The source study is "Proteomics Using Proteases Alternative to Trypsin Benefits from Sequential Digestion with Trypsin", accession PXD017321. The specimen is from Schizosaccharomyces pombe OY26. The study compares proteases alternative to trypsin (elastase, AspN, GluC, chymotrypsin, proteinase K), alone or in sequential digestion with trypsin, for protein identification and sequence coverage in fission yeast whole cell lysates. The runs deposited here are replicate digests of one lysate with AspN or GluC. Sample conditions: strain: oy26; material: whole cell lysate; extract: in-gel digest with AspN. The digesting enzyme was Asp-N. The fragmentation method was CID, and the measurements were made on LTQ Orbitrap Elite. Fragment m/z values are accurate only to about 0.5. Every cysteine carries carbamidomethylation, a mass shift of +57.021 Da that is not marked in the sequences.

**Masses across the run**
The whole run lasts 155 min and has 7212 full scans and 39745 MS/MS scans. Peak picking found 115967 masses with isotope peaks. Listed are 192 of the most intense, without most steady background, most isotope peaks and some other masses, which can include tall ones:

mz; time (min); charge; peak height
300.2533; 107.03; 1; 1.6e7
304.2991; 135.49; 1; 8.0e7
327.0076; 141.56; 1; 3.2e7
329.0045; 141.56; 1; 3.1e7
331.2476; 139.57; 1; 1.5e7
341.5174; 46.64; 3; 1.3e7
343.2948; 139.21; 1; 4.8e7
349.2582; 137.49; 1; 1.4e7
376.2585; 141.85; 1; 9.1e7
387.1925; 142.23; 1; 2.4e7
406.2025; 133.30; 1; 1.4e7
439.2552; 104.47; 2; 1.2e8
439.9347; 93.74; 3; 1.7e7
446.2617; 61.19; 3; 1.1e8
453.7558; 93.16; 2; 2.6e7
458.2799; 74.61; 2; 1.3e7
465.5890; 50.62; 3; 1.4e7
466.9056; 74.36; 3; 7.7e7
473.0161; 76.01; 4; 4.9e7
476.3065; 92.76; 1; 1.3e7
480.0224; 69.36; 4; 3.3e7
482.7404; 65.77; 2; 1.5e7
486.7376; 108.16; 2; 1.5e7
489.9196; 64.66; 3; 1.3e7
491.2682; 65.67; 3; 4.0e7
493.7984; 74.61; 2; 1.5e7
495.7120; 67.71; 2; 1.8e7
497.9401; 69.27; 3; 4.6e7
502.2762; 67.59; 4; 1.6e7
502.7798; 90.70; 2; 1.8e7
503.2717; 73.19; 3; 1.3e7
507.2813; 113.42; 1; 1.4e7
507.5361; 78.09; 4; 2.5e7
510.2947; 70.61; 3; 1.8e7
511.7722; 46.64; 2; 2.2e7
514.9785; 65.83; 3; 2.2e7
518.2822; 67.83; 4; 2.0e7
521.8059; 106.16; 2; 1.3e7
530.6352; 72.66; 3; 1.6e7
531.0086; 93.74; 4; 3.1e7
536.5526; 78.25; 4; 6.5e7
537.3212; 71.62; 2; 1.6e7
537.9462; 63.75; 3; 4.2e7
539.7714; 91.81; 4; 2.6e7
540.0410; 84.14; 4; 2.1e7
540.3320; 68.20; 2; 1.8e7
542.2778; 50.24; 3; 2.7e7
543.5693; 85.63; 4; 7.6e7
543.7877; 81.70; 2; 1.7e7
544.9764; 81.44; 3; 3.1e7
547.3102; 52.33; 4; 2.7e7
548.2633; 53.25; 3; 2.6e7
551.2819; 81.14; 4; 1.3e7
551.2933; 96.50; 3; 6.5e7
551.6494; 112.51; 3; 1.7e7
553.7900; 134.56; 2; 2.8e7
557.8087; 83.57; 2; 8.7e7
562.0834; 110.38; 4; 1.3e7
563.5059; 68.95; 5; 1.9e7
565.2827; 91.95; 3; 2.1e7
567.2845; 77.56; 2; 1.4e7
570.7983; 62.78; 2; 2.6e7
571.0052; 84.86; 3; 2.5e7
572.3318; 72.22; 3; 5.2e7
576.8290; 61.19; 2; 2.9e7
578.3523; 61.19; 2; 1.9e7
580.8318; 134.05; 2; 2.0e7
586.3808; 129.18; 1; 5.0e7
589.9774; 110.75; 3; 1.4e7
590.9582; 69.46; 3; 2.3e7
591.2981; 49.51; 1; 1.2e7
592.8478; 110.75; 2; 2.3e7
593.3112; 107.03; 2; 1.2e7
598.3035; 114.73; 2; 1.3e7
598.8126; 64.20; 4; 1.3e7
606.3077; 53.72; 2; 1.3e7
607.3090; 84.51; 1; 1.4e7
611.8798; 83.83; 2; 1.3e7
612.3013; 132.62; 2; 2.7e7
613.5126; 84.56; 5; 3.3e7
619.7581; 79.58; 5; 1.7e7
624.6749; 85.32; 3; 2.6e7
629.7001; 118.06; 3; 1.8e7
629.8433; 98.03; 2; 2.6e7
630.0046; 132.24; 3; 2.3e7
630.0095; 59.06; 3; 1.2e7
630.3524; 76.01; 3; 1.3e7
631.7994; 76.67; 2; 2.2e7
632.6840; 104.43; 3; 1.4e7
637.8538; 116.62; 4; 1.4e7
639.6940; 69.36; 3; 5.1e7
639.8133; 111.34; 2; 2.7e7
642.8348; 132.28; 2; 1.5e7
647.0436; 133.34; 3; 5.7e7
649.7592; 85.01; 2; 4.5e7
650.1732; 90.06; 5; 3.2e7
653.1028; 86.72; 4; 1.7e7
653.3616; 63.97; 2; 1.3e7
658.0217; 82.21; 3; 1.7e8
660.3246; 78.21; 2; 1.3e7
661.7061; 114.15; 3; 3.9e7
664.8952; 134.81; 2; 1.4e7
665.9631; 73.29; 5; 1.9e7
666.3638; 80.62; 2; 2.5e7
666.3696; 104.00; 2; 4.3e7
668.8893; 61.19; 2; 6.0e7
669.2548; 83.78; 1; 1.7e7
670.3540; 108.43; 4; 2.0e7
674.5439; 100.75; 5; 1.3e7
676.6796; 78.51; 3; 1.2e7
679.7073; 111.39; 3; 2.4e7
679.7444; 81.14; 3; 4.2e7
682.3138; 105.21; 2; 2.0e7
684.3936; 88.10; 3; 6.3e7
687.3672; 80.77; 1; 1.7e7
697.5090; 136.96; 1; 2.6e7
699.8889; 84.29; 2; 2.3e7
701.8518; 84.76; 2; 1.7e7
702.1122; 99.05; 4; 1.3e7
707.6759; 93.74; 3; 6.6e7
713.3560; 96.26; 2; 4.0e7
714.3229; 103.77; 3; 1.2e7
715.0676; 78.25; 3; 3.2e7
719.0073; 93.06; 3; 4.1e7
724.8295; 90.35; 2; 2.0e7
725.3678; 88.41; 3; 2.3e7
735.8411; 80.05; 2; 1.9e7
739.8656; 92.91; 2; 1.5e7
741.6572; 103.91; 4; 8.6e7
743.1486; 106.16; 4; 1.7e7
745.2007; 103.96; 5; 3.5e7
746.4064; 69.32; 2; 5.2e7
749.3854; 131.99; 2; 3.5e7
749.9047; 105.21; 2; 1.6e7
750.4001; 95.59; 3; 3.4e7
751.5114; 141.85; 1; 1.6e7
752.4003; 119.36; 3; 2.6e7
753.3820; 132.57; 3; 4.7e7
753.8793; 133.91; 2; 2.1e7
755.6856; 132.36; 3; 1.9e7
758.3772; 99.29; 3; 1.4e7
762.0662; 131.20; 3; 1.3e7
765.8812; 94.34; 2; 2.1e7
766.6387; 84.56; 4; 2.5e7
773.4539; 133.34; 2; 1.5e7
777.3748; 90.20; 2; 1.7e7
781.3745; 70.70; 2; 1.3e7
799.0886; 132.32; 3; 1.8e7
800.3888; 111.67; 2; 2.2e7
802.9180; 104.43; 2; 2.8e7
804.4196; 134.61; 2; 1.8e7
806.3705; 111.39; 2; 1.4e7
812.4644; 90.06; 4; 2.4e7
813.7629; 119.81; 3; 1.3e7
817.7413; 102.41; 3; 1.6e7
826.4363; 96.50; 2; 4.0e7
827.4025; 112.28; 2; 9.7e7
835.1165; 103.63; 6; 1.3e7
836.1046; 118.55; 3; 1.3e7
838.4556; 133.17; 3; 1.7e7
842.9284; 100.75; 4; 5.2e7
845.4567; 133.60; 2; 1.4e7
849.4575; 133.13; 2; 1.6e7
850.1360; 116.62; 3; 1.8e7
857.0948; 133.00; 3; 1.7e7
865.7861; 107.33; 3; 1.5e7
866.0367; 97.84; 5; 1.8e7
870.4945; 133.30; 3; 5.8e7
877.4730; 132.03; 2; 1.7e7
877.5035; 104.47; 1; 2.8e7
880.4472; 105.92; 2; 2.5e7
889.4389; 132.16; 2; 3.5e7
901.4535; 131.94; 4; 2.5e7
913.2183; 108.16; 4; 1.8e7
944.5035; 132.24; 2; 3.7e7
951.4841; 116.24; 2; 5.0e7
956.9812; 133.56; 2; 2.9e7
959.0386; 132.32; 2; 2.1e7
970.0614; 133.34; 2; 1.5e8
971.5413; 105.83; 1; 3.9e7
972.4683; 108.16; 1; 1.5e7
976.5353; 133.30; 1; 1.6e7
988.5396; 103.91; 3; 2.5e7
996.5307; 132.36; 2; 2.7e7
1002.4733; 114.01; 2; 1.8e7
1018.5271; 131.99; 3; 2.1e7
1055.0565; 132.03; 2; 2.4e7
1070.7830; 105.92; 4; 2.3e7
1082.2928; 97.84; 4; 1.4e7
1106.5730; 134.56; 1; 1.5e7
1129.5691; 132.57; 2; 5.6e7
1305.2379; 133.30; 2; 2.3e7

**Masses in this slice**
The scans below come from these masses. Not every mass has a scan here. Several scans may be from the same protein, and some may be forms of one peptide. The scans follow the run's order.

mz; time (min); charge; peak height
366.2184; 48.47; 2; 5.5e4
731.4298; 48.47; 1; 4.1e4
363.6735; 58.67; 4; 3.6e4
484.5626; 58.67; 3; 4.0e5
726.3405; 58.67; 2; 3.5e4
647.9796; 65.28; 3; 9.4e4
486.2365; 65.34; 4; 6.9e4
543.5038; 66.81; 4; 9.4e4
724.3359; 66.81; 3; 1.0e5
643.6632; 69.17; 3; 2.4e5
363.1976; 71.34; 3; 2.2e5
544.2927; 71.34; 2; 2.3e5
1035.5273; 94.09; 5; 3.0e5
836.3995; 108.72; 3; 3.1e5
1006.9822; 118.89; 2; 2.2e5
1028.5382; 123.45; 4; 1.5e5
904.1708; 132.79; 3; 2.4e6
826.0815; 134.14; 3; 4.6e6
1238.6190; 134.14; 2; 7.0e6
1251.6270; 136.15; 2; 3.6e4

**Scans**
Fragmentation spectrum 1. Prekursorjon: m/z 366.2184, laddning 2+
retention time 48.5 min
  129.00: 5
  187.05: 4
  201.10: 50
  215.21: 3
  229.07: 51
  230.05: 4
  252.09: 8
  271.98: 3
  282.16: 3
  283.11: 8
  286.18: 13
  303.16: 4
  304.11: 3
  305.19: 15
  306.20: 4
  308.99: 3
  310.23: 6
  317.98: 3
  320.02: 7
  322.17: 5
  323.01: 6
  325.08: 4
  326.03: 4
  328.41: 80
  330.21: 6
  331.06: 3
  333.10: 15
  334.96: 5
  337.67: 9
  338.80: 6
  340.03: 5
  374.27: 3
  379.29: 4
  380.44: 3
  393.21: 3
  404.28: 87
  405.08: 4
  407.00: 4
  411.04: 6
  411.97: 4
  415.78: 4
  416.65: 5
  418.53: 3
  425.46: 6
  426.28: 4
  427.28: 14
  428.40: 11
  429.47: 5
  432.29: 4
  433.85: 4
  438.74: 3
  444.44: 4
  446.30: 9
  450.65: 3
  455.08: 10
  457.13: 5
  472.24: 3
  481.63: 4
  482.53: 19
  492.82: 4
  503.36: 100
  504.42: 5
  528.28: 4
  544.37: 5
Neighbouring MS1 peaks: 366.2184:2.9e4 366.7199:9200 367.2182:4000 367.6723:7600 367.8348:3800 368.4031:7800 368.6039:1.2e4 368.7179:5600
ID: DLVVTKG, probability 0.99
Source protein: Imidazole glycerol phosphate synthase hisHF (his4, O94303)
Marked peaks:
  129.00: 5 "unknown"
  187.05: 4 "unknown"
  201.10: 50 "a2+"
  215.21: 3 "unknown"
  229.07: 51 "b2+"
  230.05: 4 "unknown"
  252.09: 8 "y5++"
  271.98: 3 "unknown"
  282.16: 3 "unknown"
  283.11: 8 "unknown"
  286.18: 13 "unknown"
  303.16: 4 "unknown"
  304.11: 3 "unknown"
  305.19: 15 "y3+"
  306.20: 4 "unknown"
  308.99: 3 "unknown"
  310.23: 6 "b3-H2O+"
  317.98: 3 "unknown"
  320.02: 7 "unknown"
  322.17: 5 "unknown"
  323.01: 6 "unknown"
  325.08: 4 "unknown"
  326.03: 4 "unknown"
  328.41: 80 "b3+"
  330.21: 6 "unknown"
  331.06: 3 "unknown"
  333.10: 15 "unknown"
  334.96: 5 "unknown"
  337.67: 9 "unknown"
  338.80: 6 "unknown"
  340.03: 5 "unknown"
  374.27: 3 "unknown"
  379.29: 4 "unknown"
  380.44: 3 "unknown"
  393.21: 3 "unknown"
  404.28: 87 "y4+"
  405.08: 4 "unknown"
  407.00: 4 "unknown"
  411.04: 6 "unknown"
  411.97: 4 "unknown"
  415.78: 4 "unknown"
  416.65: 5 "unknown"
  418.53: 3 "unknown"
  425.46: 6 "unknown"
  426.28: 4 "unknown"
  427.28: 14 "b4+"
  428.40: 11 "unknown"
  429.47: 5 "unknown"
  432.29: 4 "unknown"
  433.85: 4 "unknown"
  438.74: 3 "unknown"
  444.44: 4 "unknown"
  446.30: 9 "unknown"
  450.65: 3 "unknown"
  455.08: 10 "unknown"
  457.13: 5 "unknown"
  472.24: 3 "unknown"
  481.63: 4 "unknown"
  482.53: 19 "unknown"
  492.82: 4 "unknown"
  503.36: 100 "y5+"
  504.42: 5 "y5+ 13C"
  528.28: 4 "b5+"
  544.37: 5 "unknown"

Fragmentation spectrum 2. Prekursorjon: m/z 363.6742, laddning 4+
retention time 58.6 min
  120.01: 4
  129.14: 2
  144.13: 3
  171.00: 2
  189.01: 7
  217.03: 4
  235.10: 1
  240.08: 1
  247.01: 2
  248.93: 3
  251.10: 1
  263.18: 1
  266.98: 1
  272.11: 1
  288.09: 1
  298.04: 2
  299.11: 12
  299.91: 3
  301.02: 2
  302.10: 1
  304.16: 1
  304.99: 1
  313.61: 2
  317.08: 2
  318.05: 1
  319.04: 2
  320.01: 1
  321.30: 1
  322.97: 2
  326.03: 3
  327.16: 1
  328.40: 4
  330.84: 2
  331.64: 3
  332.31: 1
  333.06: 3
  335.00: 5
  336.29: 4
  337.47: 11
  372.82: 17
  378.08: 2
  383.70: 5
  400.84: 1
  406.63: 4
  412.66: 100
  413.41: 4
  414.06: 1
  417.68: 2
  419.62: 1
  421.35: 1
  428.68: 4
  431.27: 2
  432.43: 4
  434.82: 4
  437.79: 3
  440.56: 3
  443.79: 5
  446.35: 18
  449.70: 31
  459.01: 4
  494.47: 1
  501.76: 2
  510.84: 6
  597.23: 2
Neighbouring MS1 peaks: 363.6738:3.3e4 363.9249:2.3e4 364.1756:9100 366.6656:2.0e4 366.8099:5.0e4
ID: DTSKEFFGMRPH, probability 0.99
Source protein: Imidazole glycerol phosphate synthase hisHF (his4, O94303)
Marked peaks:
  120.01: 4 "imm F"
  129.14: 2 "unknown"
  144.13: 3 "unknown"
  171.00: 2 "unknown"
  189.01: 7 "a2+"
  217.03: 4 "b2+"
  235.10: 1 "unknown"
  240.08: 1 "unknown"
  247.01: 2 "unknown"
  248.93: 3 "unknown"
  251.10: 1 "unknown"
  263.18: 1 "unknown"
  266.98: 1 "unknown"
  272.11: 1 "unknown"
  288.09: 1 "unknown"
  298.04: 2 "unknown"
  299.11: 12 "y5++"
  299.91: 3 "unknown"
  301.02: 2 "unknown"
  302.10: 1 "unknown"
  304.16: 1 "unknown"
  304.99: 1 "unknown"
  313.61: 2 "unknown"
  317.08: 2 "unknown"
  318.05: 1 "unknown"
  319.04: 2 "unknown"
  320.01: 1 "unknown"
  321.30: 1 "unknown"
  322.97: 2 "unknown"
  326.03: 3 "unknown"
  327.16: 1 "unknown"
  328.40: 4 "unknown"
  330.84: 2 "unknown"
  331.64: 3 "unknown"
  332.31: 1 "unknown"
  333.06: 3 "unknown"
  335.00: 5 "unknown"
  336.29: 4 "unknown"
  337.47: 11 "unknown"
  372.82: 17 "y6++"
  378.08: 2 "unknown"
  383.70: 5 "unknown"
  400.84: 1 "unknown"
  406.63: 4 "unknown"
  412.66: 100 "y10+++"
  413.41: 4 "unknown"
  414.06: 1 "unknown"
  417.68: 2 "unknown"
  419.62: 1 "unknown"
  421.35: 1 "unknown"
  428.68: 4 "unknown"
  431.27: 2 "unknown"
  432.43: 4 "unknown"
  434.82: 4 "unknown"
  437.79: 3 "unknown"
  440.56: 3 "unknown"
  443.79: 5 "unknown"
  446.35: 18 "y7++ or y11+++"
  449.70: 31 "unknown"
  459.01: 4 "unknown"
  494.47: 1 "unknown"
  501.76: 2 "unknown"
  510.84: 6 "y8++"
  597.23: 2 "unknown"

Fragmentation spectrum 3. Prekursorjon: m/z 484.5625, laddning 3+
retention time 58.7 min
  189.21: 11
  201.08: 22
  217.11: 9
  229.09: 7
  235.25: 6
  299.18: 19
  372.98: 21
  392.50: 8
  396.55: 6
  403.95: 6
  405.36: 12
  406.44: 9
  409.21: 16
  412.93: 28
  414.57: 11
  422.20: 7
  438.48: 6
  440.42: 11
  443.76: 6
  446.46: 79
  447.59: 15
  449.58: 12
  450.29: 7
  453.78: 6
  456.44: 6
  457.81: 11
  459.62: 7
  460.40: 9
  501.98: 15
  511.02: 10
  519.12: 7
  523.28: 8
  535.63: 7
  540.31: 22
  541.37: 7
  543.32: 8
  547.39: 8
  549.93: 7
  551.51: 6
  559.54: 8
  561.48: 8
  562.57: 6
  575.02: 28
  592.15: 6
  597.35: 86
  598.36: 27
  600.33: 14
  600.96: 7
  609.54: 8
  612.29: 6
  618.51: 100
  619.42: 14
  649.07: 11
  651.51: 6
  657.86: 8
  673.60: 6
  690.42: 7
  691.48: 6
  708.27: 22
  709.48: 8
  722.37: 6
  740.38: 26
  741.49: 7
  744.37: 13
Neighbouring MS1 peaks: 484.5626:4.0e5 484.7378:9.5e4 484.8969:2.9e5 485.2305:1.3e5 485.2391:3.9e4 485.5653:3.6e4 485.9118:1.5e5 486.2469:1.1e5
The same neutral mass as scan 2, at another charge and at about the same time. Recurring here: that scan's b2+, y5++, y6++ and y8++.
ID: DTSKEFFGMRPH, probability 0.99
Source protein: Imidazole glycerol phosphate synthase hisHF (his4, O94303)
Marked peaks:
  189.21: 11 "unknown"
  201.08: 22 "unknown"
  217.11: 9 "b2+"
  229.09: 7 "unknown"
  235.25: 6 "unknown"
  299.18: 19 "y5++"
  372.98: 21 "y6++"
  392.50: 8 "unknown"
  396.55: 6 "unknown"
  403.95: 6 "unknown"
  405.36: 12 "unknown"
  406.44: 9 "unknown"
  409.21: 16 "y3+"
  412.93: 28 "unknown"
  414.57: 11 "unknown"
  422.20: 7 "unknown"
  438.48: 6 "unknown"
  440.42: 11 "unknown"
  443.76: 6 "unknown"
  446.46: 79 "y7++"
  447.59: 15 "unknown"
  449.58: 12 "unknown"
  450.29: 7 "unknown"
  453.78: 6 "unknown"
  456.44: 6 "unknown"
  457.81: 11 "unknown"
  459.62: 7 "unknown"
  460.40: 9 "unknown"
  501.98: 15 "unknown"
  511.02: 10 "y8++"
  519.12: 7 "unknown"
  523.28: 8 "y4-NH3+"
  535.63: 7 "unknown"
  540.31: 22 "y4+"
  541.37: 7 "y4+ 13C"
  543.32: 8 "unknown"
  547.39: 8 "unknown"
  549.93: 7 "unknown"
  551.51: 6 "unknown"
  559.54: 8 "unknown"
  561.48: 8 "unknown"
  562.57: 6 "unknown"
  575.02: 28 "y9++"
  592.15: 6 "unknown"
  597.35: 86 "y5+"
  598.36: 27 "y5+ 13C"
  600.33: 14 "b10++"
  600.96: 7 "unknown"
  609.54: 8 "unknown"
  612.29: 6 "unknown"
  618.51: 100 "y10++"
  619.42: 14 "unknown"
  649.07: 11 "b11++"
  651.51: 6 "unknown"
  657.86: 8 "unknown"
  673.60: 6 "unknown"
  690.42: 7 "unknown"
  691.48: 6 "unknown"
  708.27: 22 "b6+"
  709.48: 8 "unknown"
  722.37: 6 "unknown"
  740.38: 26 "unknown"
  741.49: 7 "unknown"
  744.37: 13 "y6+"

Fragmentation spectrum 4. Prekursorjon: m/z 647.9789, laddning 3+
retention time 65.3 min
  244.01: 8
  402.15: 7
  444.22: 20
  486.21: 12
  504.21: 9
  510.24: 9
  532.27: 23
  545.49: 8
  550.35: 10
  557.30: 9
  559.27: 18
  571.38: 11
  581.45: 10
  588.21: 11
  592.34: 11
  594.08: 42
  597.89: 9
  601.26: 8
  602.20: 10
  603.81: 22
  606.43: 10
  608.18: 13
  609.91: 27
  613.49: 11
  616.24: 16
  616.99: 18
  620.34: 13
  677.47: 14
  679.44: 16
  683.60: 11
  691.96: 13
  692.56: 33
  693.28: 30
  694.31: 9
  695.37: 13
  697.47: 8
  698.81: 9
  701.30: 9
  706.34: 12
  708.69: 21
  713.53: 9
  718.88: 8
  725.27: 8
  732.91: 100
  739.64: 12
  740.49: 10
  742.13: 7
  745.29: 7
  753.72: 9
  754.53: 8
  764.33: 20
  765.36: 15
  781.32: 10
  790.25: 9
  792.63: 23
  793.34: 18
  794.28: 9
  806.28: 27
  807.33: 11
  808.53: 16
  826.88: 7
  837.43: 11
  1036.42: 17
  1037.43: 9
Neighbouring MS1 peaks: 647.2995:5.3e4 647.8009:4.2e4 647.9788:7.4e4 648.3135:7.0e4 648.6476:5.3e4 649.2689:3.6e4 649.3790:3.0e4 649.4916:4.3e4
ID: DDKTVPHIGWNSCAVRS, probability 0.90
Source protein: Imidazole glycerol phosphate synthase hisHF (his4, O94303)
Marked peaks:
  244.01: 8 "y2-H2O+"
  402.15: 7 "unknown"
  444.22: 20 "unknown"
  486.21: 12 "unknown"
  504.21: 9 "unknown"
  510.24: 9 "unknown"
  532.27: 23 "unknown"
  545.49: 8 "unknown"
  550.35: 10 "unknown"
  557.30: 9 "unknown"
  559.27: 18 "b5+"
  571.38: 11 "unknown"
  581.45: 10 "unknown"
  588.21: 11 "unknown"
  592.34: 11 "y5+"
  594.08: 42 "unknown"
  597.89: 9 "unknown"
  601.26: 8 "unknown"
  602.20: 10 "unknown"
  603.81: 22 "unknown"
  606.43: 10 "unknown"
  608.18: 13 "unknown"
  609.91: 27 "unknown"
  613.49: 11 "unknown"
  616.24: 16 "unknown"
  616.99: 18 "unknown"
  620.34: 13 "unknown"
  677.47: 14 "unknown"
  679.44: 16 "y6+"
  683.60: 11 "unknown"
  691.96: 13 "unknown"
  692.56: 33 "y12++"
  693.28: 30 "unknown"
  694.31: 9 "unknown"
  695.37: 13 "unknown"
  697.47: 8 "unknown"
  698.81: 9 "unknown"
  701.30: 9 "unknown"
  706.34: 12 "unknown"
  708.69: 21 "unknown"
  713.53: 9 "unknown"
  718.88: 8 "unknown"
  725.27: 8 "unknown"
  732.91: 100 "y13-H2O++"
  739.64: 12 "unknown"
  740.49: 10 "unknown"
  742.13: 7 "y13++"
  745.29: 7 "unknown"
  753.72: 9 "unknown"
  754.53: 8 "unknown"
  764.33: 20 "unknown"
  765.36: 15 "unknown"
  781.32: 10 "unknown"
  790.25: 9 "unknown"
  792.63: 23 "y14++"
  793.34: 18 "y7+ or b7+"
  794.28: 9 "unknown"
  806.28: 27 "unknown"
  807.33: 11 "unknown"
  808.53: 16 "unknown"
  826.88: 7 "unknown"
  837.43: 11 "unknown"
  1036.42: 17 "y9+"
  1037.43: 9 "y9+ 13C"

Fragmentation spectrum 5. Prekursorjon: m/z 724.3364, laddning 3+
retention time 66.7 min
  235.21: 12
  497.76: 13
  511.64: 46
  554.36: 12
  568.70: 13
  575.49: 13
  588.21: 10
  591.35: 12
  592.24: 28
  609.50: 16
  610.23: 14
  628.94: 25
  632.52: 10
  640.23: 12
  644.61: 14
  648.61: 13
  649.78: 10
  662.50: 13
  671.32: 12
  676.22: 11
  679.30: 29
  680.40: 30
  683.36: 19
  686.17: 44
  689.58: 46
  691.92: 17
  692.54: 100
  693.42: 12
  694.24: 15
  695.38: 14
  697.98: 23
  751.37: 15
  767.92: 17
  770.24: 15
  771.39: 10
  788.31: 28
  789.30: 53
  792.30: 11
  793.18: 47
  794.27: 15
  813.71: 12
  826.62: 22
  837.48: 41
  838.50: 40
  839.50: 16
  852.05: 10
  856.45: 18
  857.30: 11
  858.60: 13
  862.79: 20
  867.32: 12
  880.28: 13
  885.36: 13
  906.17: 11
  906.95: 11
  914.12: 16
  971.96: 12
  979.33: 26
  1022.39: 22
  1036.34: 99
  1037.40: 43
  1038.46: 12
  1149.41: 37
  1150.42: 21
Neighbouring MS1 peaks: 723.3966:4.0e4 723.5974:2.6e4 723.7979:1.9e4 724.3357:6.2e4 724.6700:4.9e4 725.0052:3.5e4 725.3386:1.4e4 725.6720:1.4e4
Compared with scan 4, this peptide measures about 229.07 Da heavier. Recurring here: scan 4's y5+, y6+, y9+, y12++ and y14++. Moved by the same mass, divided by the ion's charge: that scan's b5+ to 788.31 (b7+ here), y13++ to 856.45 (y15++ here).
ID: DNDDKTVPHIGWNSCAVRS, probability 0.99
Source protein: Imidazole glycerol phosphate synthase hisHF (his4, O94303)
Marked peaks:
  235.21: 12 "unknown"
  497.76: 13 "unknown"
  511.64: 46 "b9++"
  554.36: 12 "unknown"
  568.70: 13 "b10++"
  575.49: 13 "y10++"
  588.21: 10 "b5+"
  591.35: 12 "unknown"
  592.24: 28 "y5+"
  609.50: 16 "unknown"
  610.23: 14 "unknown"
  628.94: 25 "unknown"
  632.52: 10 "unknown"
  640.23: 12 "unknown"
  644.61: 14 "unknown"
  648.61: 13 "unknown"
  649.78: 10 "unknown"
  662.50: 13 "unknown"
  671.32: 12 "unknown"
  676.22: 11 "unknown"
  679.30: 29 "y6+"
  680.40: 30 "unknown"
  683.36: 19 "unknown"
  686.17: 44 "y18+++"
  689.58: 46 "b18+++ or b12++"
  691.92: 17 "unknown"
  692.54: 100 "y12++"
  693.42: 12 "unknown"
  694.24: 15 "unknown"
  695.38: 14 "unknown"
  697.98: 23 "unknown"
  751.37: 15 "unknown"
  767.92: 17 "unknown"
  770.24: 15 "b7-H2O+"
  771.39: 10 "unknown"
  788.31: 28 "b7+"
  789.30: 53 "unknown"
  792.30: 11 "y14++"
  793.18: 47 "y7+"
  794.27: 15 "y7+ 13C"
  813.71: 12 "unknown"
  826.62: 22 "unknown"
  837.48: 41 "unknown"
  838.50: 40 "unknown"
  839.50: 16 "unknown"
  852.05: 10 "unknown"
  856.45: 18 "y15++"
  857.30: 11 "unknown"
  858.60: 13 "unknown"
  862.79: 20 "unknown"
  867.32: 12 "b8-H2O+"
  880.28: 13 "unknown"
  885.36: 13 "b8+"
  906.17: 11 "b16++"
  906.95: 11 "unknown"
  914.12: 16 "y16++"
  971.96: 12 "unknown"
  979.33: 26 "y8+"
  1022.39: 22 "b9+"
  1036.34: 99 "y9+"
  1037.40: 43 "y9+ 13C"
  1038.46: 12 "unknown"
  1149.41: 37 "y10+"
  1150.42: 21 "y10+ 13C"

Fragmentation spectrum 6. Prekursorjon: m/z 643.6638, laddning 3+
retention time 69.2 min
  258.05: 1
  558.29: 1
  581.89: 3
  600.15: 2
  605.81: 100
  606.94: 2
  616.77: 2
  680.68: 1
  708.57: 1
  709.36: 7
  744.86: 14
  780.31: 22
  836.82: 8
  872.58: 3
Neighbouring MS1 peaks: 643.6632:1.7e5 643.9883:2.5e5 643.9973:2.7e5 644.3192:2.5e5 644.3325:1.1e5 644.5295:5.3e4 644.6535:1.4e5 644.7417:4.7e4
ID: DAALAAGIFHRQTCRIE, probability 0.90
Source protein: Imidazole glycerol phosphate synthase hisHF (his4, O94303)
Marked peaks:
  258.05: 1 "b3+"
  558.29: 1 "unknown"
  581.89: 3 "y15+++"
  600.15: 2 "unknown"
  605.81: 100 "y16+++"
  606.94: 2 "unknown"
  616.77: 2 "unknown"
  680.68: 1 "unknown"
  708.57: 1 "unknown"
  709.36: 7 "unknown"
  744.86: 14 "y12++"
  780.31: 22 "y13++"
  836.82: 8 "y14++"
  872.58: 3 "unknown"

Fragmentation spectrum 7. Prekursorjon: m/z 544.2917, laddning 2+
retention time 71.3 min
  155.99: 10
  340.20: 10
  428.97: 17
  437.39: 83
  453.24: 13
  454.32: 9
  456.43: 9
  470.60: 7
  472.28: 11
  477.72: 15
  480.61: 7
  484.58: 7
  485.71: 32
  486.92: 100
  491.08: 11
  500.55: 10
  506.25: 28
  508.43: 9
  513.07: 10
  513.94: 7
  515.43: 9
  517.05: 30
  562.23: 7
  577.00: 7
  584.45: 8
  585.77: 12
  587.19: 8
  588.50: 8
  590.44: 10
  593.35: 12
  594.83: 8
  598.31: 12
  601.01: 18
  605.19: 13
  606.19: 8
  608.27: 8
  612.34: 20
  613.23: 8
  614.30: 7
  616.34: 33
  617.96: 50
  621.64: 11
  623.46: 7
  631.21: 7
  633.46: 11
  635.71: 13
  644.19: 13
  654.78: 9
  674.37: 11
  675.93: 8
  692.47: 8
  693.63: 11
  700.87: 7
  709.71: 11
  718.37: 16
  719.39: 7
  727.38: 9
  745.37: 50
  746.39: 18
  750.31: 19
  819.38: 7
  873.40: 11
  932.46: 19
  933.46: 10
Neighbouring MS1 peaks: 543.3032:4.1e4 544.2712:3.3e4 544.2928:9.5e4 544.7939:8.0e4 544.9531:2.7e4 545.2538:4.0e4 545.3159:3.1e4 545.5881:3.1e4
ID: DVKEYLAIH, probability 0.99
Source protein: Imidazole glycerol phosphate synthase hisHF (his4, O94303)
Marked peaks:
  155.99: 10 "y1+"
  340.20: 10 "y3+"
  428.97: 17 "unknown"
  437.39: 83 "y7++"
  453.24: 13 "y4+"
  454.32: 9 "unknown"
  456.43: 9 "unknown"
  470.60: 7 "unknown"
  472.28: 11 "b4+"
  477.72: 15 "unknown"
  480.61: 7 "unknown"
  484.58: 7 "unknown"
  485.71: 32 "unknown"
  486.92: 100 "y8++"
  491.08: 11 "unknown"
  500.55: 10 "unknown"
  506.25: 28 "unknown"
  508.43: 9 "unknown"
  513.07: 10 "unknown"
  513.94: 7 "unknown"
  515.43: 9 "unknown"
  517.05: 30 "unknown"
  562.23: 7 "unknown"
  577.00: 7 "unknown"
  584.45: 8 "unknown"
  585.77: 12 "unknown"
  587.19: 8 "unknown"
  588.50: 8 "unknown"
  590.44: 10 "unknown"
  593.35: 12 "unknown"
  594.83: 8 "unknown"
  598.31: 12 "unknown"
  601.01: 18 "unknown"
  605.19: 13 "unknown"
  606.19: 8 "unknown"
  608.27: 8 "unknown"
  612.34: 20 "unknown"
  613.23: 8 "unknown"
  614.30: 7 "unknown"
  616.34: 33 "y5+"
  617.96: 50 "unknown"
  621.64: 11 "unknown"
  623.46: 7 "unknown"
  631.21: 7 "unknown"
  633.46: 11 "unknown"
  635.71: 13 "unknown"
  644.19: 13 "unknown"
  654.78: 9 "unknown"
  674.37: 11 "unknown"
  675.93: 8 "unknown"
  692.47: 8 "unknown"
  693.63: 11 "unknown"
  700.87: 7 "unknown"
  709.71: 11 "unknown"
  718.37: 16 "unknown"
  719.39: 7 "unknown"
  727.38: 9 "y6-H2O+"
  745.37: 50 "y6+"
  746.39: 18 "y6+ 13C"
  750.31: 19 "unknown"
  819.38: 7 "b7+"
  873.40: 11 "y7+"
  932.46: 19 "b8+"
  933.46: 10 "b8+ 13C"

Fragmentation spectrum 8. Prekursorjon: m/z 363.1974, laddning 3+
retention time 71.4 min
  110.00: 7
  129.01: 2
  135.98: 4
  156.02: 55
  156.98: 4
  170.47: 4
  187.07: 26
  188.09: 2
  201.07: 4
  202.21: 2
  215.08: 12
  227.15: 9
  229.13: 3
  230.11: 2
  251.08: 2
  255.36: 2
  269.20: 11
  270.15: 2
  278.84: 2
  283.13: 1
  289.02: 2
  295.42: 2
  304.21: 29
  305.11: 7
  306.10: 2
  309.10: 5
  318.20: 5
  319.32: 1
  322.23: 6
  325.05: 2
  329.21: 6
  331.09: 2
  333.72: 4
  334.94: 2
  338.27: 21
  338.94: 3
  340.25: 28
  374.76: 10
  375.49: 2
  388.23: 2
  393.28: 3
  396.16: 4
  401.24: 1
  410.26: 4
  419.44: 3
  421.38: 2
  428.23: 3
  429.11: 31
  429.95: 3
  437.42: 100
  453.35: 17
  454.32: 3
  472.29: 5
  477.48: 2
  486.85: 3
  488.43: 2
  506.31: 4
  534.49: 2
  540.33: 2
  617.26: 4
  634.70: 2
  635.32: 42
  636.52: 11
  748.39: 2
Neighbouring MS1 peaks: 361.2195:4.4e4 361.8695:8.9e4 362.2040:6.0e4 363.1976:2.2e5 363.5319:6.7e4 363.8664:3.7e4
The same neutral mass as scan 7, at another charge and at about the same time. Recurring here: that scan's b4+, y1+, y3+, y4+, y7++ and y8++.
ID: DVKEYLAIH, probability 0.99
Source protein: Imidazole glycerol phosphate synthase hisHF (his4, O94303)
Marked peaks:
  110.00: 7 "unknown"
  129.01: 2 "unknown"
  135.98: 4 "unknown"
  156.02: 55 "y1+"
  156.98: 4 "unknown"
  170.47: 4 "unknown"
  187.07: 26 "a2+"
  188.09: 2 "unknown"
  201.07: 4 "unknown"
  202.21: 2 "unknown"
  215.08: 12 "b2+"
  227.15: 9 "y4++"
  229.13: 3 "unknown"
  230.11: 2 "unknown"
  251.08: 2 "unknown"
  255.36: 2 "unknown"
  269.20: 11 "y2+"
  270.15: 2 "unknown"
  278.84: 2 "unknown"
  283.13: 1 "unknown"
  289.02: 2 "unknown"
  295.42: 2 "unknown"
  304.21: 29 "unknown"
  305.11: 7 "unknown"
  306.10: 2 "unknown"
  309.10: 5 "unknown"
  318.20: 5 "b5++"
  319.32: 1 "unknown"
  322.23: 6 "y3-H2O+"
  325.05: 2 "unknown"
  329.21: 6 "unknown"
  331.09: 2 "unknown"
  333.72: 4 "unknown"
  334.94: 2 "unknown"
  338.27: 21 "unknown"
  338.94: 3 "unknown"
  340.25: 28 "y3+"
  374.76: 10 "b6++"
  375.49: 2 "unknown"
  388.23: 2 "unknown"
  393.28: 3 "unknown"
  396.16: 4 "unknown"
  401.24: 1 "unknown"
  410.26: 4 "b7++"
  419.44: 3 "unknown"
  421.38: 2 "unknown"
  428.23: 3 "unknown"
  429.11: 31 "unknown"
  429.95: 3 "unknown"
  437.42: 100 "y7++"
  453.35: 17 "y4+"
  454.32: 3 "unknown"
  472.29: 5 "b4+"
  477.48: 2 "unknown"
  486.85: 3 "y8++"
  488.43: 2 "unknown"
  506.31: 4 "unknown"
  534.49: 2 "unknown"
  540.33: 2 "unknown"
  617.26: 4 "unknown"
  634.70: 2 "unknown"
  635.32: 42 "b5+"
  636.52: 11 "b5+ 13C"
  748.39: 2 "b6+"

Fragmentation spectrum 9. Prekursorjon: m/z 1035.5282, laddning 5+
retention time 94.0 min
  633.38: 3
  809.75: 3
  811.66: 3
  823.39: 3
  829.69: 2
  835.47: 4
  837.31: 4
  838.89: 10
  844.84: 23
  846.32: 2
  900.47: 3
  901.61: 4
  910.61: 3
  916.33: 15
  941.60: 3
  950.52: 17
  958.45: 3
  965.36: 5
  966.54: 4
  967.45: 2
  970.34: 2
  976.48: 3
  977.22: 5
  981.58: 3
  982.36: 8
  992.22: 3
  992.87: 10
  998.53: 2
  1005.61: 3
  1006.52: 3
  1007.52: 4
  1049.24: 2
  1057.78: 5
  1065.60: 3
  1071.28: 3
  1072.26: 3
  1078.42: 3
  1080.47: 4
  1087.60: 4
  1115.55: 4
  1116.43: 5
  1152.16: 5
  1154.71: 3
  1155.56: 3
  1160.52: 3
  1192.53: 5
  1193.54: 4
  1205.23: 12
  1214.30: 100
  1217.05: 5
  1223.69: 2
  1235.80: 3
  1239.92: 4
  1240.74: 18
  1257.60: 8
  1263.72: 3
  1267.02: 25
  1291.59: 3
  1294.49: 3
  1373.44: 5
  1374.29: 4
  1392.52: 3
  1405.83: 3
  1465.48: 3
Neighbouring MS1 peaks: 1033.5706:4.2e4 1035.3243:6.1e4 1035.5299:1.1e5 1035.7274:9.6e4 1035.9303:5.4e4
ID: unidentified

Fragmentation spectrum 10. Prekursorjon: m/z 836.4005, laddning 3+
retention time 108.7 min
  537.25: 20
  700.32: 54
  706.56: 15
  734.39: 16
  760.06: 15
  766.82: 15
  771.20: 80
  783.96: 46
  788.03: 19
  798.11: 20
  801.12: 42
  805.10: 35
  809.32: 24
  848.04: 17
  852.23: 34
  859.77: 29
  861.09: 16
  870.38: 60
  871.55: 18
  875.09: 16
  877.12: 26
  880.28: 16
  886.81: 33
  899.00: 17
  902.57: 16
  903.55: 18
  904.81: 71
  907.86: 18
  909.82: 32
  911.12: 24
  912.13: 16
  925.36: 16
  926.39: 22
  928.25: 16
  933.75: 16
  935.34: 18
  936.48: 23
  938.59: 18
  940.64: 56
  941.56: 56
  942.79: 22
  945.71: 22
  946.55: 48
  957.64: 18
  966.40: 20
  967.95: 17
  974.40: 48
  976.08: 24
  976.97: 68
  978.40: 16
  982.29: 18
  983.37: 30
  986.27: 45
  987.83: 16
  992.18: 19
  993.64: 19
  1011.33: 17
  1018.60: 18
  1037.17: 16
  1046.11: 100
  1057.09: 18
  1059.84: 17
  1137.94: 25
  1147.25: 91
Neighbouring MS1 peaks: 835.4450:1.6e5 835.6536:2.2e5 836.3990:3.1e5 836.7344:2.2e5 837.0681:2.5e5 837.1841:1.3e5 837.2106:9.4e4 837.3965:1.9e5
ID: DVSDPDGTFHPAVEVAGIYFRSGA, probability 0.99
Source protein: Imidazole glycerol phosphate synthase hisHF (his4, O94303)
Marked peaks:
  537.25: 20 "y5+"
  700.32: 54 "y6+"
  706.56: 15 "unknown"
  734.39: 16 "b14++"
  760.06: 15 "unknown"
  766.82: 15 "unknown"
  771.20: 80 "unknown"
  783.96: 46 "b15++"
  788.03: 19 "unknown"
  798.11: 20 "unknown"
  801.12: 42 "unknown"
  805.10: 35 "unknown"
  809.32: 24 "unknown"
  848.04: 17 "b17++"
  852.23: 34 "unknown"
  859.77: 29 "unknown"
  861.09: 16 "y16++"
  870.38: 60 "y8+"
  871.55: 18 "y8+ 13C"
  875.09: 16 "unknown"
  877.12: 26 "unknown"
  880.28: 16 "unknown"
  886.81: 33 "unknown"
  899.00: 17 "unknown"
  902.57: 16 "unknown"
  903.55: 18 "unknown"
  904.81: 71 "b18++"
  907.86: 18 "unknown"
  909.82: 32 "unknown"
  911.12: 24 "unknown"
  912.13: 16 "unknown"
  925.36: 16 "unknown"
  926.39: 22 "unknown"
  928.25: 16 "unknown"
  933.75: 16 "unknown"
  935.34: 18 "unknown"
  936.48: 23 "unknown"
  938.59: 18 "unknown"
  940.64: 56 "unknown"
  941.56: 56 "y9+"
  942.79: 22 "unknown"
  945.71: 22 "unknown"
  946.55: 48 "unknown"
  957.64: 18 "unknown"
  966.40: 20 "unknown"
  967.95: 17 "unknown"
  974.40: 48 "unknown"
  976.08: 24 "unknown"
  976.97: 68 "unknown"
  978.40: 16 "unknown"
  982.29: 18 "unknown"
  983.37: 30 "unknown"
  986.27: 45 "b19++"
  987.83: 16 "unknown"
  992.18: 19 "unknown"
  993.64: 19 "unknown"
  1011.33: 17 "unknown"
  1018.60: 18 "unknown"
  1037.17: 16 "unknown"
  1046.11: 100 "y20++"
  1057.09: 18 "unknown"
  1059.84: 17 "unknown"
  1137.94: 25 "unknown"
  1147.25: 91 "y22++"

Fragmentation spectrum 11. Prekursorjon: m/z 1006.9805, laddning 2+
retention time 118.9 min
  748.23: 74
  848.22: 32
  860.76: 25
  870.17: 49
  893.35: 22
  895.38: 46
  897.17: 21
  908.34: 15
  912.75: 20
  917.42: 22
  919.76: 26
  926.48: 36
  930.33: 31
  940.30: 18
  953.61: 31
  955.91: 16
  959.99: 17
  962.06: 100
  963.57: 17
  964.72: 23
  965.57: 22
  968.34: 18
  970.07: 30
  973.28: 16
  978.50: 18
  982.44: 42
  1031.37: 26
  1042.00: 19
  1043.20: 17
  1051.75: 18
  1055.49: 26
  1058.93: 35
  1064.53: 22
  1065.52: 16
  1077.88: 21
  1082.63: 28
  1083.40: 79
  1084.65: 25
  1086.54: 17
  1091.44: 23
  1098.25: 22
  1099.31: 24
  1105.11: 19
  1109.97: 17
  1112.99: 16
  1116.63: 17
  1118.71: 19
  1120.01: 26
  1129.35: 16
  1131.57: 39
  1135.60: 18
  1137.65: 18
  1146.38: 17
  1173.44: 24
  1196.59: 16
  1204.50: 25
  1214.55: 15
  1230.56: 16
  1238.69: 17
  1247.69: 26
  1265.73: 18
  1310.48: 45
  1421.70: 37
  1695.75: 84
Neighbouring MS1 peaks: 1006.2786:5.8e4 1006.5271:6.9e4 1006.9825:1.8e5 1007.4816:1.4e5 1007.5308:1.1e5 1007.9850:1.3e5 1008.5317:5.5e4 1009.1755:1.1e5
ID: DEVVFLNITSFRNCPMA, probability 0.99
Source protein: Imidazole glycerol phosphate synthase hisHF (his4, O94303)
Marked peaks:
  748.23: 74 "y6+"
  848.22: 32 "unknown"
  860.76: 25 "unknown"
  870.17: 49 "unknown"
  893.35: 22 "unknown"
  895.38: 46 "y7+"
  897.17: 21 "unknown"
  908.34: 15 "unknown"
  912.75: 20 "unknown"
  917.42: 22 "unknown"
  919.76: 26 "unknown"
  926.48: 36 "unknown"
  930.33: 31 "b8+"
  940.30: 18 "unknown"
  953.61: 31 "unknown"
  955.91: 16 "unknown"
  959.99: 17 "unknown"
  962.06: 100 "unknown"
  963.57: 17 "unknown"
  964.72: 23 "unknown"
  965.57: 22 "unknown"
  968.34: 18 "unknown"
  970.07: 30 "unknown"
  973.28: 16 "unknown"
  978.50: 18 "unknown"
  982.44: 42 "y8+"
  1031.37: 26 "b9+"
  1042.00: 19 "unknown"
  1043.20: 17 "unknown"
  1051.75: 18 "unknown"
  1055.49: 26 "unknown"
  1058.93: 35 "unknown"
  1064.53: 22 "unknown"
  1065.52: 16 "unknown"
  1077.88: 21 "unknown"
  1082.63: 28 "unknown"
  1083.40: 79 "y9+"
  1084.65: 25 "unknown"
  1086.54: 17 "unknown"
  1091.44: 23 "unknown"
  1098.25: 22 "unknown"
  1099.31: 24 "unknown"
  1105.11: 19 "unknown"
  1109.97: 17 "unknown"
  1112.99: 16 "unknown"
  1116.63: 17 "unknown"
  1118.71: 19 "b10+"
  1120.01: 26 "unknown"
  1129.35: 16 "unknown"
  1131.57: 39 "unknown"
  1135.60: 18 "unknown"
  1137.65: 18 "unknown"
  1146.38: 17 "unknown"
  1173.44: 24 "unknown"
  1196.59: 16 "y10+"
  1204.50: 25 "unknown"
  1214.55: 15 "unknown"
  1230.56: 16 "unknown"
  1238.69: 17 "unknown"
  1247.69: 26 "b11-H2O+"
  1265.73: 18 "b11+"
  1310.48: 45 "y11+"
  1421.70: 37 "b12+"
  1695.75: 84 "b14+"

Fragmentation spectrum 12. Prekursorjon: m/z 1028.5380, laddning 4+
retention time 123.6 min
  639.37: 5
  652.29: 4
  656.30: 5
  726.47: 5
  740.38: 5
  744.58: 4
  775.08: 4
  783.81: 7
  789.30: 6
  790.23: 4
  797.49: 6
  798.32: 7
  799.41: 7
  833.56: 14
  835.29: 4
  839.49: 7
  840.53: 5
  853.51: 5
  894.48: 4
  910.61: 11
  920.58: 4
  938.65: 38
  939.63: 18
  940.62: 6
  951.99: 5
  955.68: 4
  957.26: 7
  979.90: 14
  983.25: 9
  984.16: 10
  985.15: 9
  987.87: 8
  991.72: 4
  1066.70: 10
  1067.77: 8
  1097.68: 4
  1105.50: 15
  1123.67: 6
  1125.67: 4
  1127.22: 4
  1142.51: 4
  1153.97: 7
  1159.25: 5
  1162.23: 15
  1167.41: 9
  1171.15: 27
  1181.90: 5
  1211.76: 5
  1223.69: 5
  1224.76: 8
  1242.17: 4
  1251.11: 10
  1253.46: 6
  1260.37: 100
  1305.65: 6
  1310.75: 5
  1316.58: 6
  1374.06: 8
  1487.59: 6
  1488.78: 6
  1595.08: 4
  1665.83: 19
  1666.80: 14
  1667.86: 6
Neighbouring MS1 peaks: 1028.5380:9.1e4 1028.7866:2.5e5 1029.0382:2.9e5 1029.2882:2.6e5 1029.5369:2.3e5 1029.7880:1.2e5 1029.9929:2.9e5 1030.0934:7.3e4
ID: DIELVRLVKNSVNIPVIASSGAGIPQHFEEVFKETDC, probability 0.90
Source protein: Imidazole glycerol phosphate synthase hisHF (his4, O94303)
Marked peaks:
  639.37: 5 "unknown"
  652.29: 4 "y5+"
  656.30: 5 "unknown"
  726.47: 5 "b6+"
  740.38: 5 "unknown"
  744.58: 4 "unknown"
  775.08: 4 "unknown"
  783.81: 7 "unknown"
  789.30: 6 "unknown"
  790.23: 4 "unknown"
  797.49: 6 "b14++"
  798.32: 7 "unknown"
  799.41: 7 "y6+"
  833.56: 14 "y13++"
  835.29: 4 "unknown"
  839.49: 7 "b7+"
  840.53: 5 "unknown"
  853.51: 5 "unknown"
  894.48: 4 "unknown"
  910.61: 11 "a8+"
  920.58: 4 "b8-H2O+"
  938.65: 38 "b8+"
  939.63: 18 "b8+ 13C"
  940.62: 6 "unknown"
  951.99: 5 "unknown"
  955.68: 4 "unknown"
  957.26: 7 "unknown"
  979.90: 14 "unknown"
  983.25: 9 "unknown"
  984.16: 10 "unknown"
  985.15: 9 "unknown"
  987.87: 8 "b18++"
  991.72: 4 "unknown"
  1066.70: 10 "b9+"
  1067.77: 8 "b9+ 13C"
  1097.68: 4 "unknown"
  1105.50: 15 "unknown"
  1123.67: 6 "unknown"
  1125.67: 4 "unknown"
  1127.22: 4 "unknown"
  1142.51: 4 "unknown"
  1153.97: 7 "unknown"
  1159.25: 5 "unknown"
  1162.23: 15 "unknown"
  1167.41: 9 "b23++"
  1171.15: 27 "unknown"
  1181.90: 5 "unknown"
  1211.76: 5 "unknown"
  1223.69: 5 "b24++"
  1224.76: 8 "unknown"
  1242.17: 4 "unknown"
  1251.11: 10 "unknown"
  1253.46: 6 "unknown"
  1260.37: 100 "unknown"
  1305.65: 6 "unknown"
  1310.75: 5 "unknown"
  1316.58: 6 "unknown"
  1374.06: 8 "unknown"
  1487.59: 6 "unknown"
  1488.78: 6 "unknown"
  1595.08: 4 "unknown"
  1665.83: 19 "y13+"
  1666.80: 14 "y13+ 13C"
  1667.86: 6 "unknown"

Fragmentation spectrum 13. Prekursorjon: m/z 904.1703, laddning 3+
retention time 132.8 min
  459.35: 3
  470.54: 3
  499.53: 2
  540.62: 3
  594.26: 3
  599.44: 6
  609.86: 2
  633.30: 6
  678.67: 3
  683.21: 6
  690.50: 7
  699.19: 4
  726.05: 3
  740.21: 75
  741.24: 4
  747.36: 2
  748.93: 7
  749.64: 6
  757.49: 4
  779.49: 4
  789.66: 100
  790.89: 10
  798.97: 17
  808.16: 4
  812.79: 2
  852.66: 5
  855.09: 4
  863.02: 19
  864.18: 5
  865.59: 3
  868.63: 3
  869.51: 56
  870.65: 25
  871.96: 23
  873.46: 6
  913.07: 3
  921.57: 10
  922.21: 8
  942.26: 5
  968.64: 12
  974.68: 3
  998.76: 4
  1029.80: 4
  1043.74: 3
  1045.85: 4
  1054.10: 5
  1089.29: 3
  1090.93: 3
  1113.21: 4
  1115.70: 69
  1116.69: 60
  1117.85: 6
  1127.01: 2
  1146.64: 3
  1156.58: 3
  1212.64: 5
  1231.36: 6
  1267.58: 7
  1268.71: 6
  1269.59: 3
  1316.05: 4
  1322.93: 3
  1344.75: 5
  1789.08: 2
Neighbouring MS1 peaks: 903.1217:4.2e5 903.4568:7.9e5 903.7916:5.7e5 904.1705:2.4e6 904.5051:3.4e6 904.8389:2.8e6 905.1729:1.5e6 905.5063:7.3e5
ID: DAPMLQVLEKAAQTVFVPLTVGGGIR, probability 0.90
Source protein: Imidazole glycerol phosphate synthase hisHF (his4, O94303)
Marked peaks:
  459.35: 3 "y5+"
  470.54: 3 "unknown"
  499.53: 2 "unknown"
  540.62: 3 "unknown"
  594.26: 3 "unknown"
  599.44: 6 "unknown"
  609.86: 2 "unknown"
  633.30: 6 "unknown"
  678.67: 3 "unknown"
  683.21: 6 "unknown"
  690.50: 7 "unknown"
  699.19: 4 "unknown"
  726.05: 3 "unknown"
  740.21: 75 "b14-H2O++"
  741.24: 4 "unknown"
  747.36: 2 "unknown"
  748.93: 7 "unknown"
  749.64: 6 "unknown"
  757.49: 4 "unknown"
  779.49: 4 "unknown"
  789.66: 100 "b15-H2O++"
  790.89: 10 "unknown"
  798.97: 17 "unknown"
  808.16: 4 "unknown"
  812.79: 2 "unknown"
  852.66: 5 "unknown"
  855.09: 4 "unknown"
  863.02: 19 "b16-H2O++"
  864.18: 5 "unknown"
  865.59: 3 "unknown"
  868.63: 3 "b8+"
  869.51: 56 "y9+"
  870.65: 25 "y9+ 13C"
  871.96: 23 "b16++"
  873.46: 6 "unknown"
  913.07: 3 "unknown"
  921.57: 10 "b17++"
  922.21: 8 "y18++"
  942.26: 5 "unknown"
  968.64: 12 "y10+"
  974.68: 3 "unknown"
  998.76: 4 "unknown"
  1029.80: 4 "unknown"
  1043.74: 3 "unknown"
  1045.85: 4 "unknown"
  1054.10: 5 "unknown"
  1089.29: 3 "unknown"
  1090.93: 3 "unknown"
  1113.21: 4 "unknown"
  1115.70: 69 "y11+"
  1116.69: 60 "y11+ 13C"
  1117.85: 6 "unknown"
  1127.01: 2 "unknown"
  1146.64: 3 "unknown"
  1156.58: 3 "unknown"
  1212.64: 5 "unknown"
  1231.36: 6 "unknown"
  1267.58: 7 "b12+"
  1268.71: 6 "unknown"
  1269.59: 3 "unknown"
  1316.05: 4 "unknown"
  1322.93: 3 "unknown"
  1344.75: 5 "unknown"
  1789.08: 2 "unknown"

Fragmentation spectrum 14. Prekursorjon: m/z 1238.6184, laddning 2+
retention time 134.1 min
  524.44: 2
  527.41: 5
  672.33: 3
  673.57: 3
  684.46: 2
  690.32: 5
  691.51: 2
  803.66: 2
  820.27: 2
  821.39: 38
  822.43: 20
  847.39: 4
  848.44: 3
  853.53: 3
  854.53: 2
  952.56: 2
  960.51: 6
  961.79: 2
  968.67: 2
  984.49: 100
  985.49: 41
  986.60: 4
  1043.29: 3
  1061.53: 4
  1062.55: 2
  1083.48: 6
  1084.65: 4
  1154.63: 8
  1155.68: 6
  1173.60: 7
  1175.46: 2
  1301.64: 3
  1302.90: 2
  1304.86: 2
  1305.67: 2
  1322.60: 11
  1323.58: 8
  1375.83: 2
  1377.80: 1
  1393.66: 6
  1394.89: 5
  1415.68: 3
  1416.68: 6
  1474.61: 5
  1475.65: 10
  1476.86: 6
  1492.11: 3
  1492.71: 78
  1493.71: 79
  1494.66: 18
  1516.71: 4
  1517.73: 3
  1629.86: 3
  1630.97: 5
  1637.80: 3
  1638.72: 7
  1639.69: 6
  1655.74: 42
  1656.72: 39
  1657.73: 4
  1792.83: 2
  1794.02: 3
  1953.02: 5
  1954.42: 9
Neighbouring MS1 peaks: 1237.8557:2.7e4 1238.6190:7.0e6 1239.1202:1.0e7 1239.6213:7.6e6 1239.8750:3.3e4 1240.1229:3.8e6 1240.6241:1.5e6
ID: DEPSAALYLTNFAVYPTVTQYL, probability 0.90
Source protein: Uncharacterized protein C553.10 (SPCC553.10, O74947)
Marked peaks:
  524.44: 2 "unknown"
  527.41: 5 "unknown"
  672.33: 3 "unknown"
  673.57: 3 "unknown"
  684.46: 2 "unknown"
  690.32: 5 "unknown"
  691.51: 2 "unknown"
  803.66: 2 "unknown"
  820.27: 2 "unknown"
  821.39: 38 "y7+"
  822.43: 20 "y7+ 13C"
  847.39: 4 "b8+"
  848.44: 3 "b8+ 13C"
  853.53: 3 "unknown"
  854.53: 2 "unknown"
  952.56: 2 "unknown"
  960.51: 6 "b9+"
  961.79: 2 "unknown"
  968.67: 2 "unknown"
  984.49: 100 "y8+"
  985.49: 41 "y8+ 13C"
  986.60: 4 "unknown"
  1043.29: 3 "unknown"
  1061.53: 4 "b10+"
  1062.55: 2 "b10+ 13C"
  1083.48: 6 "y9+"
  1084.65: 4 "y9+ 13C"
  1154.63: 8 "y10+"
  1155.68: 6 "y10+ 13C"
  1173.60: 7 "unknown"
  1175.46: 2 "b11+"
  1301.64: 3 "y11+"
  1302.90: 2 "unknown"
  1304.86: 2 "unknown"
  1305.67: 2 "unknown"
  1322.60: 11 "b12+"
  1323.58: 8 "b12+ 13C"
  1375.83: 2 "unknown"
  1377.80: 1 "unknown"
  1393.66: 6 "b13+"
  1394.89: 5 "unknown"
  1415.68: 3 "y12+"
  1416.68: 6 "unknown"
  1474.61: 5 "b14-H2O+"
  1475.65: 10 "b14-NH3+"
  1476.86: 6 "unknown"
  1492.11: 3 "unknown"
  1492.71: 78 "b14+"
  1493.71: 79 "b14+ 13C"
  1494.66: 18 "unknown"
  1516.71: 4 "y13+"
  1517.73: 3 "y13+ 13C"
  1629.86: 3 "y14+"
  1630.97: 5 "unknown"
  1637.80: 3 "b15-H2O+"
  1638.72: 7 "b15-NH3+"
  1639.69: 6 "b15-NH3+ 13C"
  1655.74: 42 "b15+"
  1656.72: 39 "b15+ 13C"
  1657.73: 4 "unknown"
  1792.83: 2 "unknown"
  1794.02: 3 "unknown"
  1953.02: 5 "b18+"
  1954.42: 9 "unknown"

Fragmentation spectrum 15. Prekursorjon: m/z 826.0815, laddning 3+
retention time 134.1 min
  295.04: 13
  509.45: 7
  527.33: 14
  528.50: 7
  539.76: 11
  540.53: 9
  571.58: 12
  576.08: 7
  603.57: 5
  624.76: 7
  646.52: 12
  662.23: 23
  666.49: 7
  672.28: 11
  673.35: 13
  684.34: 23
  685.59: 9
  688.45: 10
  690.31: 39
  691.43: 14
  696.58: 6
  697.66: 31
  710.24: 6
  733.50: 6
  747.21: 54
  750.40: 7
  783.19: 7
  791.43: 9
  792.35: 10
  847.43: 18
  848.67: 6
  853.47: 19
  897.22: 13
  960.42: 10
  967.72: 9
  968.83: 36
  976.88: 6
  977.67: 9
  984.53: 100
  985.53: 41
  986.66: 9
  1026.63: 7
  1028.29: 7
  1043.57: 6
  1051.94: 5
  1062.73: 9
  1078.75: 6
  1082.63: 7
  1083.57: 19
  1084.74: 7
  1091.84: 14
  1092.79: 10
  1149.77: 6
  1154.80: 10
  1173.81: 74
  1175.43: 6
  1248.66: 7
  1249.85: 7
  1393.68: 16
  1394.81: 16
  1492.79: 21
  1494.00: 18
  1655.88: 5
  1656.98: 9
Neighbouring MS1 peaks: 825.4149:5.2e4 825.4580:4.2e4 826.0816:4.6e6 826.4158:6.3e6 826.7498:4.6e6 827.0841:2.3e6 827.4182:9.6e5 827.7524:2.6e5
The same neutral mass as scan 14, at another charge and at about the same time. Recurring here: that scan's b9+, b11+, b13+, b14+, b15+, y8+, y9+ and y10+.
ID: DEPSAALYLTNFAVYPTVTQYL, probability 0.90
Source protein: Uncharacterized protein C553.10 (SPCC553.10, O74947)
Marked peaks:
  295.04: 13 "y2+"
  509.45: 7 "unknown"
  527.33: 14 "unknown"
  528.50: 7 "unknown"
  539.76: 11 "unknown"
  540.53: 9 "unknown"
  571.58: 12 "unknown"
  576.08: 7 "unknown"
  603.57: 5 "unknown"
  624.76: 7 "unknown"
  646.52: 12 "unknown"
  662.23: 23 "b12++"
  666.49: 7 "unknown"
  672.28: 11 "unknown"
  673.35: 13 "unknown"
  684.34: 23 "b7+"
  685.59: 9 "unknown"
  688.45: 10 "b13-H2O++"
  690.31: 39 "unknown"
  691.43: 14 "unknown"
  696.58: 6 "unknown"
  697.66: 31 "b13++"
  710.24: 6 "unknown"
  733.50: 6 "unknown"
  747.21: 54 "b14++"
  750.40: 7 "unknown"
  783.19: 7 "unknown"
  791.43: 9 "unknown"
  792.35: 10 "unknown"
  847.43: 18 "b8+"
  848.67: 6 "unknown"
  853.47: 19 "unknown"
  897.22: 13 "unknown"
  960.42: 10 "b9+"
  967.72: 9 "unknown"
  968.83: 36 "unknown"
  976.88: 6 "b18++"
  977.67: 9 "unknown"
  984.53: 100 "y8+"
  985.53: 41 "y8+ 13C"
  986.66: 9 "unknown"
  1026.63: 7 "unknown"
  1028.29: 7 "unknown"
  1043.57: 6 "b10-H2O+"
  1051.94: 5 "unknown"
  1062.73: 9 "unknown"
  1078.75: 6 "unknown"
  1082.63: 7 "b20-H2O++"
  1083.57: 19 "y9+"
  1084.74: 7 "y9+ 13C"
  1091.84: 14 "b20++"
  1092.79: 10 "unknown"
  1149.77: 6 "unknown"
  1154.80: 10 "y10+"
  1173.81: 74 "unknown"
  1175.43: 6 "b11+"
  1248.66: 7 "unknown"
  1249.85: 7 "unknown"
  1393.68: 16 "b13+"
  1394.81: 16 "b13+ 13C"
  1492.79: 21 "b14+"
  1494.00: 18 "unknown"
  1655.88: 5 "b15+"
  1656.98: 9 "unknown"

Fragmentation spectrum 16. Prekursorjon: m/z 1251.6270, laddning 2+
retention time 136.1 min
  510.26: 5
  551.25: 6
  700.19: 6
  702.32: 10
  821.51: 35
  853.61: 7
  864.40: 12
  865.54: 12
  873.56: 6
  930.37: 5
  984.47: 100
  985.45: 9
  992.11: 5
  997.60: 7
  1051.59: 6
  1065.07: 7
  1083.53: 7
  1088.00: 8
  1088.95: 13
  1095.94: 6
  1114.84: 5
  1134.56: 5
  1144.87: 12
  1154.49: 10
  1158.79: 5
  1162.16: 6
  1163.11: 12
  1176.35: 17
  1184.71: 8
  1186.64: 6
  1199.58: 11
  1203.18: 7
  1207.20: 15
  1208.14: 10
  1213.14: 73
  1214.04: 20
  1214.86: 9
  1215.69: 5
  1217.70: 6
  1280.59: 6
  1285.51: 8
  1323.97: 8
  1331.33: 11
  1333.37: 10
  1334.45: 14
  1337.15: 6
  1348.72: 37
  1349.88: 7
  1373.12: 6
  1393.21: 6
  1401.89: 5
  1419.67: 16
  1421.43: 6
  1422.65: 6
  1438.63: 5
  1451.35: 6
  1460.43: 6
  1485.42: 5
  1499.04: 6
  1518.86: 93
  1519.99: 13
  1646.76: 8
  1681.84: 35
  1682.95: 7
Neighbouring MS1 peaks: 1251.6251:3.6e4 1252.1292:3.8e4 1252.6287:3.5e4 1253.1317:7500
ID: [+26.0157]-DEPSAALYLTNFAVYPTVTQYL, probability 0.40
Source protein: Uncharacterized protein C553.10 (SPCC553.10, O74947), if the peptide is right
Marked peaks:
  510.26: 5 "unknown"
  551.25: 6 "unknown"
  700.19: 6 "unknown"
  702.32: 10 "unknown"
  821.51: 35 "y7+"
  853.61: 7 "unknown"
  864.40: 12 "unknown"
  865.54: 12 "unknown"
  873.56: 6 "b8+"
  930.37: 5 "unknown"
  984.47: 100 "y8+"
  985.45: 9 "y8+ 13C"
  992.11: 5 "unknown"
  997.60: 7 "unknown"
  1051.59: 6 "unknown"
  1065.07: 7 "unknown"
  1083.53: 7 "y9+"
  1088.00: 8 "unknown"
  1088.95: 13 "unknown"
  1095.94: 6 "unknown"
  1114.84: 5 "unknown"
  1134.56: 5 "unknown"
  1144.87: 12 "unknown"
  1154.49: 10 "y10+"
  1158.79: 5 "unknown"
  1162.16: 6 "unknown"
  1163.11: 12 "unknown"
  1176.35: 17 "unknown"
  1184.71: 8 "b11-NH3+"
  1186.64: 6 "unknown"
  1199.58: 11 "unknown"
  1203.18: 7 "unknown"
  1207.20: 15 "unknown"
  1208.14: 10 "unknown"
  1213.14: 73 "unknown"
  1214.04: 20 "unknown"
  1214.86: 9 "unknown"
  1215.69: 5 "unknown"
  1217.70: 6 "unknown"
  1280.59: 6 "unknown"
  1285.51: 8 "unknown"
  1323.97: 8 "unknown"
  1331.33: 11 "unknown"
  1333.37: 10 "unknown"
  1334.45: 14 "unknown"
  1337.15: 6 "unknown"
  1348.72: 37 "b12+"
  1349.88: 7 "b12+ 13C"
  1373.12: 6 "unknown"
  1393.21: 6 "unknown"
  1401.89: 5 "unknown"
  1419.67: 16 "b13+"
  1421.43: 6 "unknown"
  1422.65: 6 "unknown"
  1438.63: 5 "unknown"
  1451.35: 6 "unknown"
  1460.43: 6 "unknown"
  1485.42: 5 "unknown"
  1499.04: 6 "unknown"
  1518.86: 93 "b14+"
  1519.99: 13 "b14+ 13C"
  1646.76: 8 "unknown"
  1681.84: 35 "b15+"
  1682.95: 7 "b15+ 13C"

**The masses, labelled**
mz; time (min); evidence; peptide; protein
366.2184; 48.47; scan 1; DLVVTKG; his4
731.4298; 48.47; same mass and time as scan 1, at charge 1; DLVVTKG; his4
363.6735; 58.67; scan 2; DTSKEFFGMRPH; his4
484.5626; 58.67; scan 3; DTSKEFFGMRPH; his4
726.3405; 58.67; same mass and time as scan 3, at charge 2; DTSKEFFGMRPH; his4
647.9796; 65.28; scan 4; DDKTVPHIGWNSCAVRS; his4
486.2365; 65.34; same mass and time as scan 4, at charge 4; DDKTVPHIGWNSCAVRS; his4
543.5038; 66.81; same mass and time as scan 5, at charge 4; DNDDKTVPHIGWNSCAVRS; his4
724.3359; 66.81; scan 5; DNDDKTVPHIGWNSCAVRS; his4
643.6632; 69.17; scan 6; DAALAAGIFHRQTCRIE; his4
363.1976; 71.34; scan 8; DVKEYLAIH; his4
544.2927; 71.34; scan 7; DVKEYLAIH; his4
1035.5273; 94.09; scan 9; no label; -
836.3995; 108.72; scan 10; DVSDPDGTFHPAVEVAGIYFRSGA; his4
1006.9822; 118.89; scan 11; DEVVFLNITSFRNCPMA; his4
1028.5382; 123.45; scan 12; DIELVRLVKNSVNIPVIASSGAGIPQHFEEVFKETDC; his4
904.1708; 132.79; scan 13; DAPMLQVLEKAAQTVFVPLTVGGGIR; his4
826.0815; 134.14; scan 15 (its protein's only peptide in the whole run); DEPSAALYLTNFAVYPTVTQYL; SPCC553.10 (rests on one peptide)
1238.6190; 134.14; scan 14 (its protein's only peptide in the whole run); DEPSAALYLTNFAVYPTVTQYL; SPCC553.10 (rests on one peptide)
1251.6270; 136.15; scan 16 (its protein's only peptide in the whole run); [+26.0157]-DEPSAALYLTNFAVYPTVTQYL (only a guess); SPCC553.10, if the peptide is right (rests on one peptide)

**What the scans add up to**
- Scans 1, 2, 3, 4, 5, 6, 7, 8, 10, 11, 12 and 13: 10 peptides of Imidazole glycerol phosphate synthase hisHF (his4, O94303). These scans cover residues 110-140, 245-251, 284-350 and 473-535 of its 541 residues.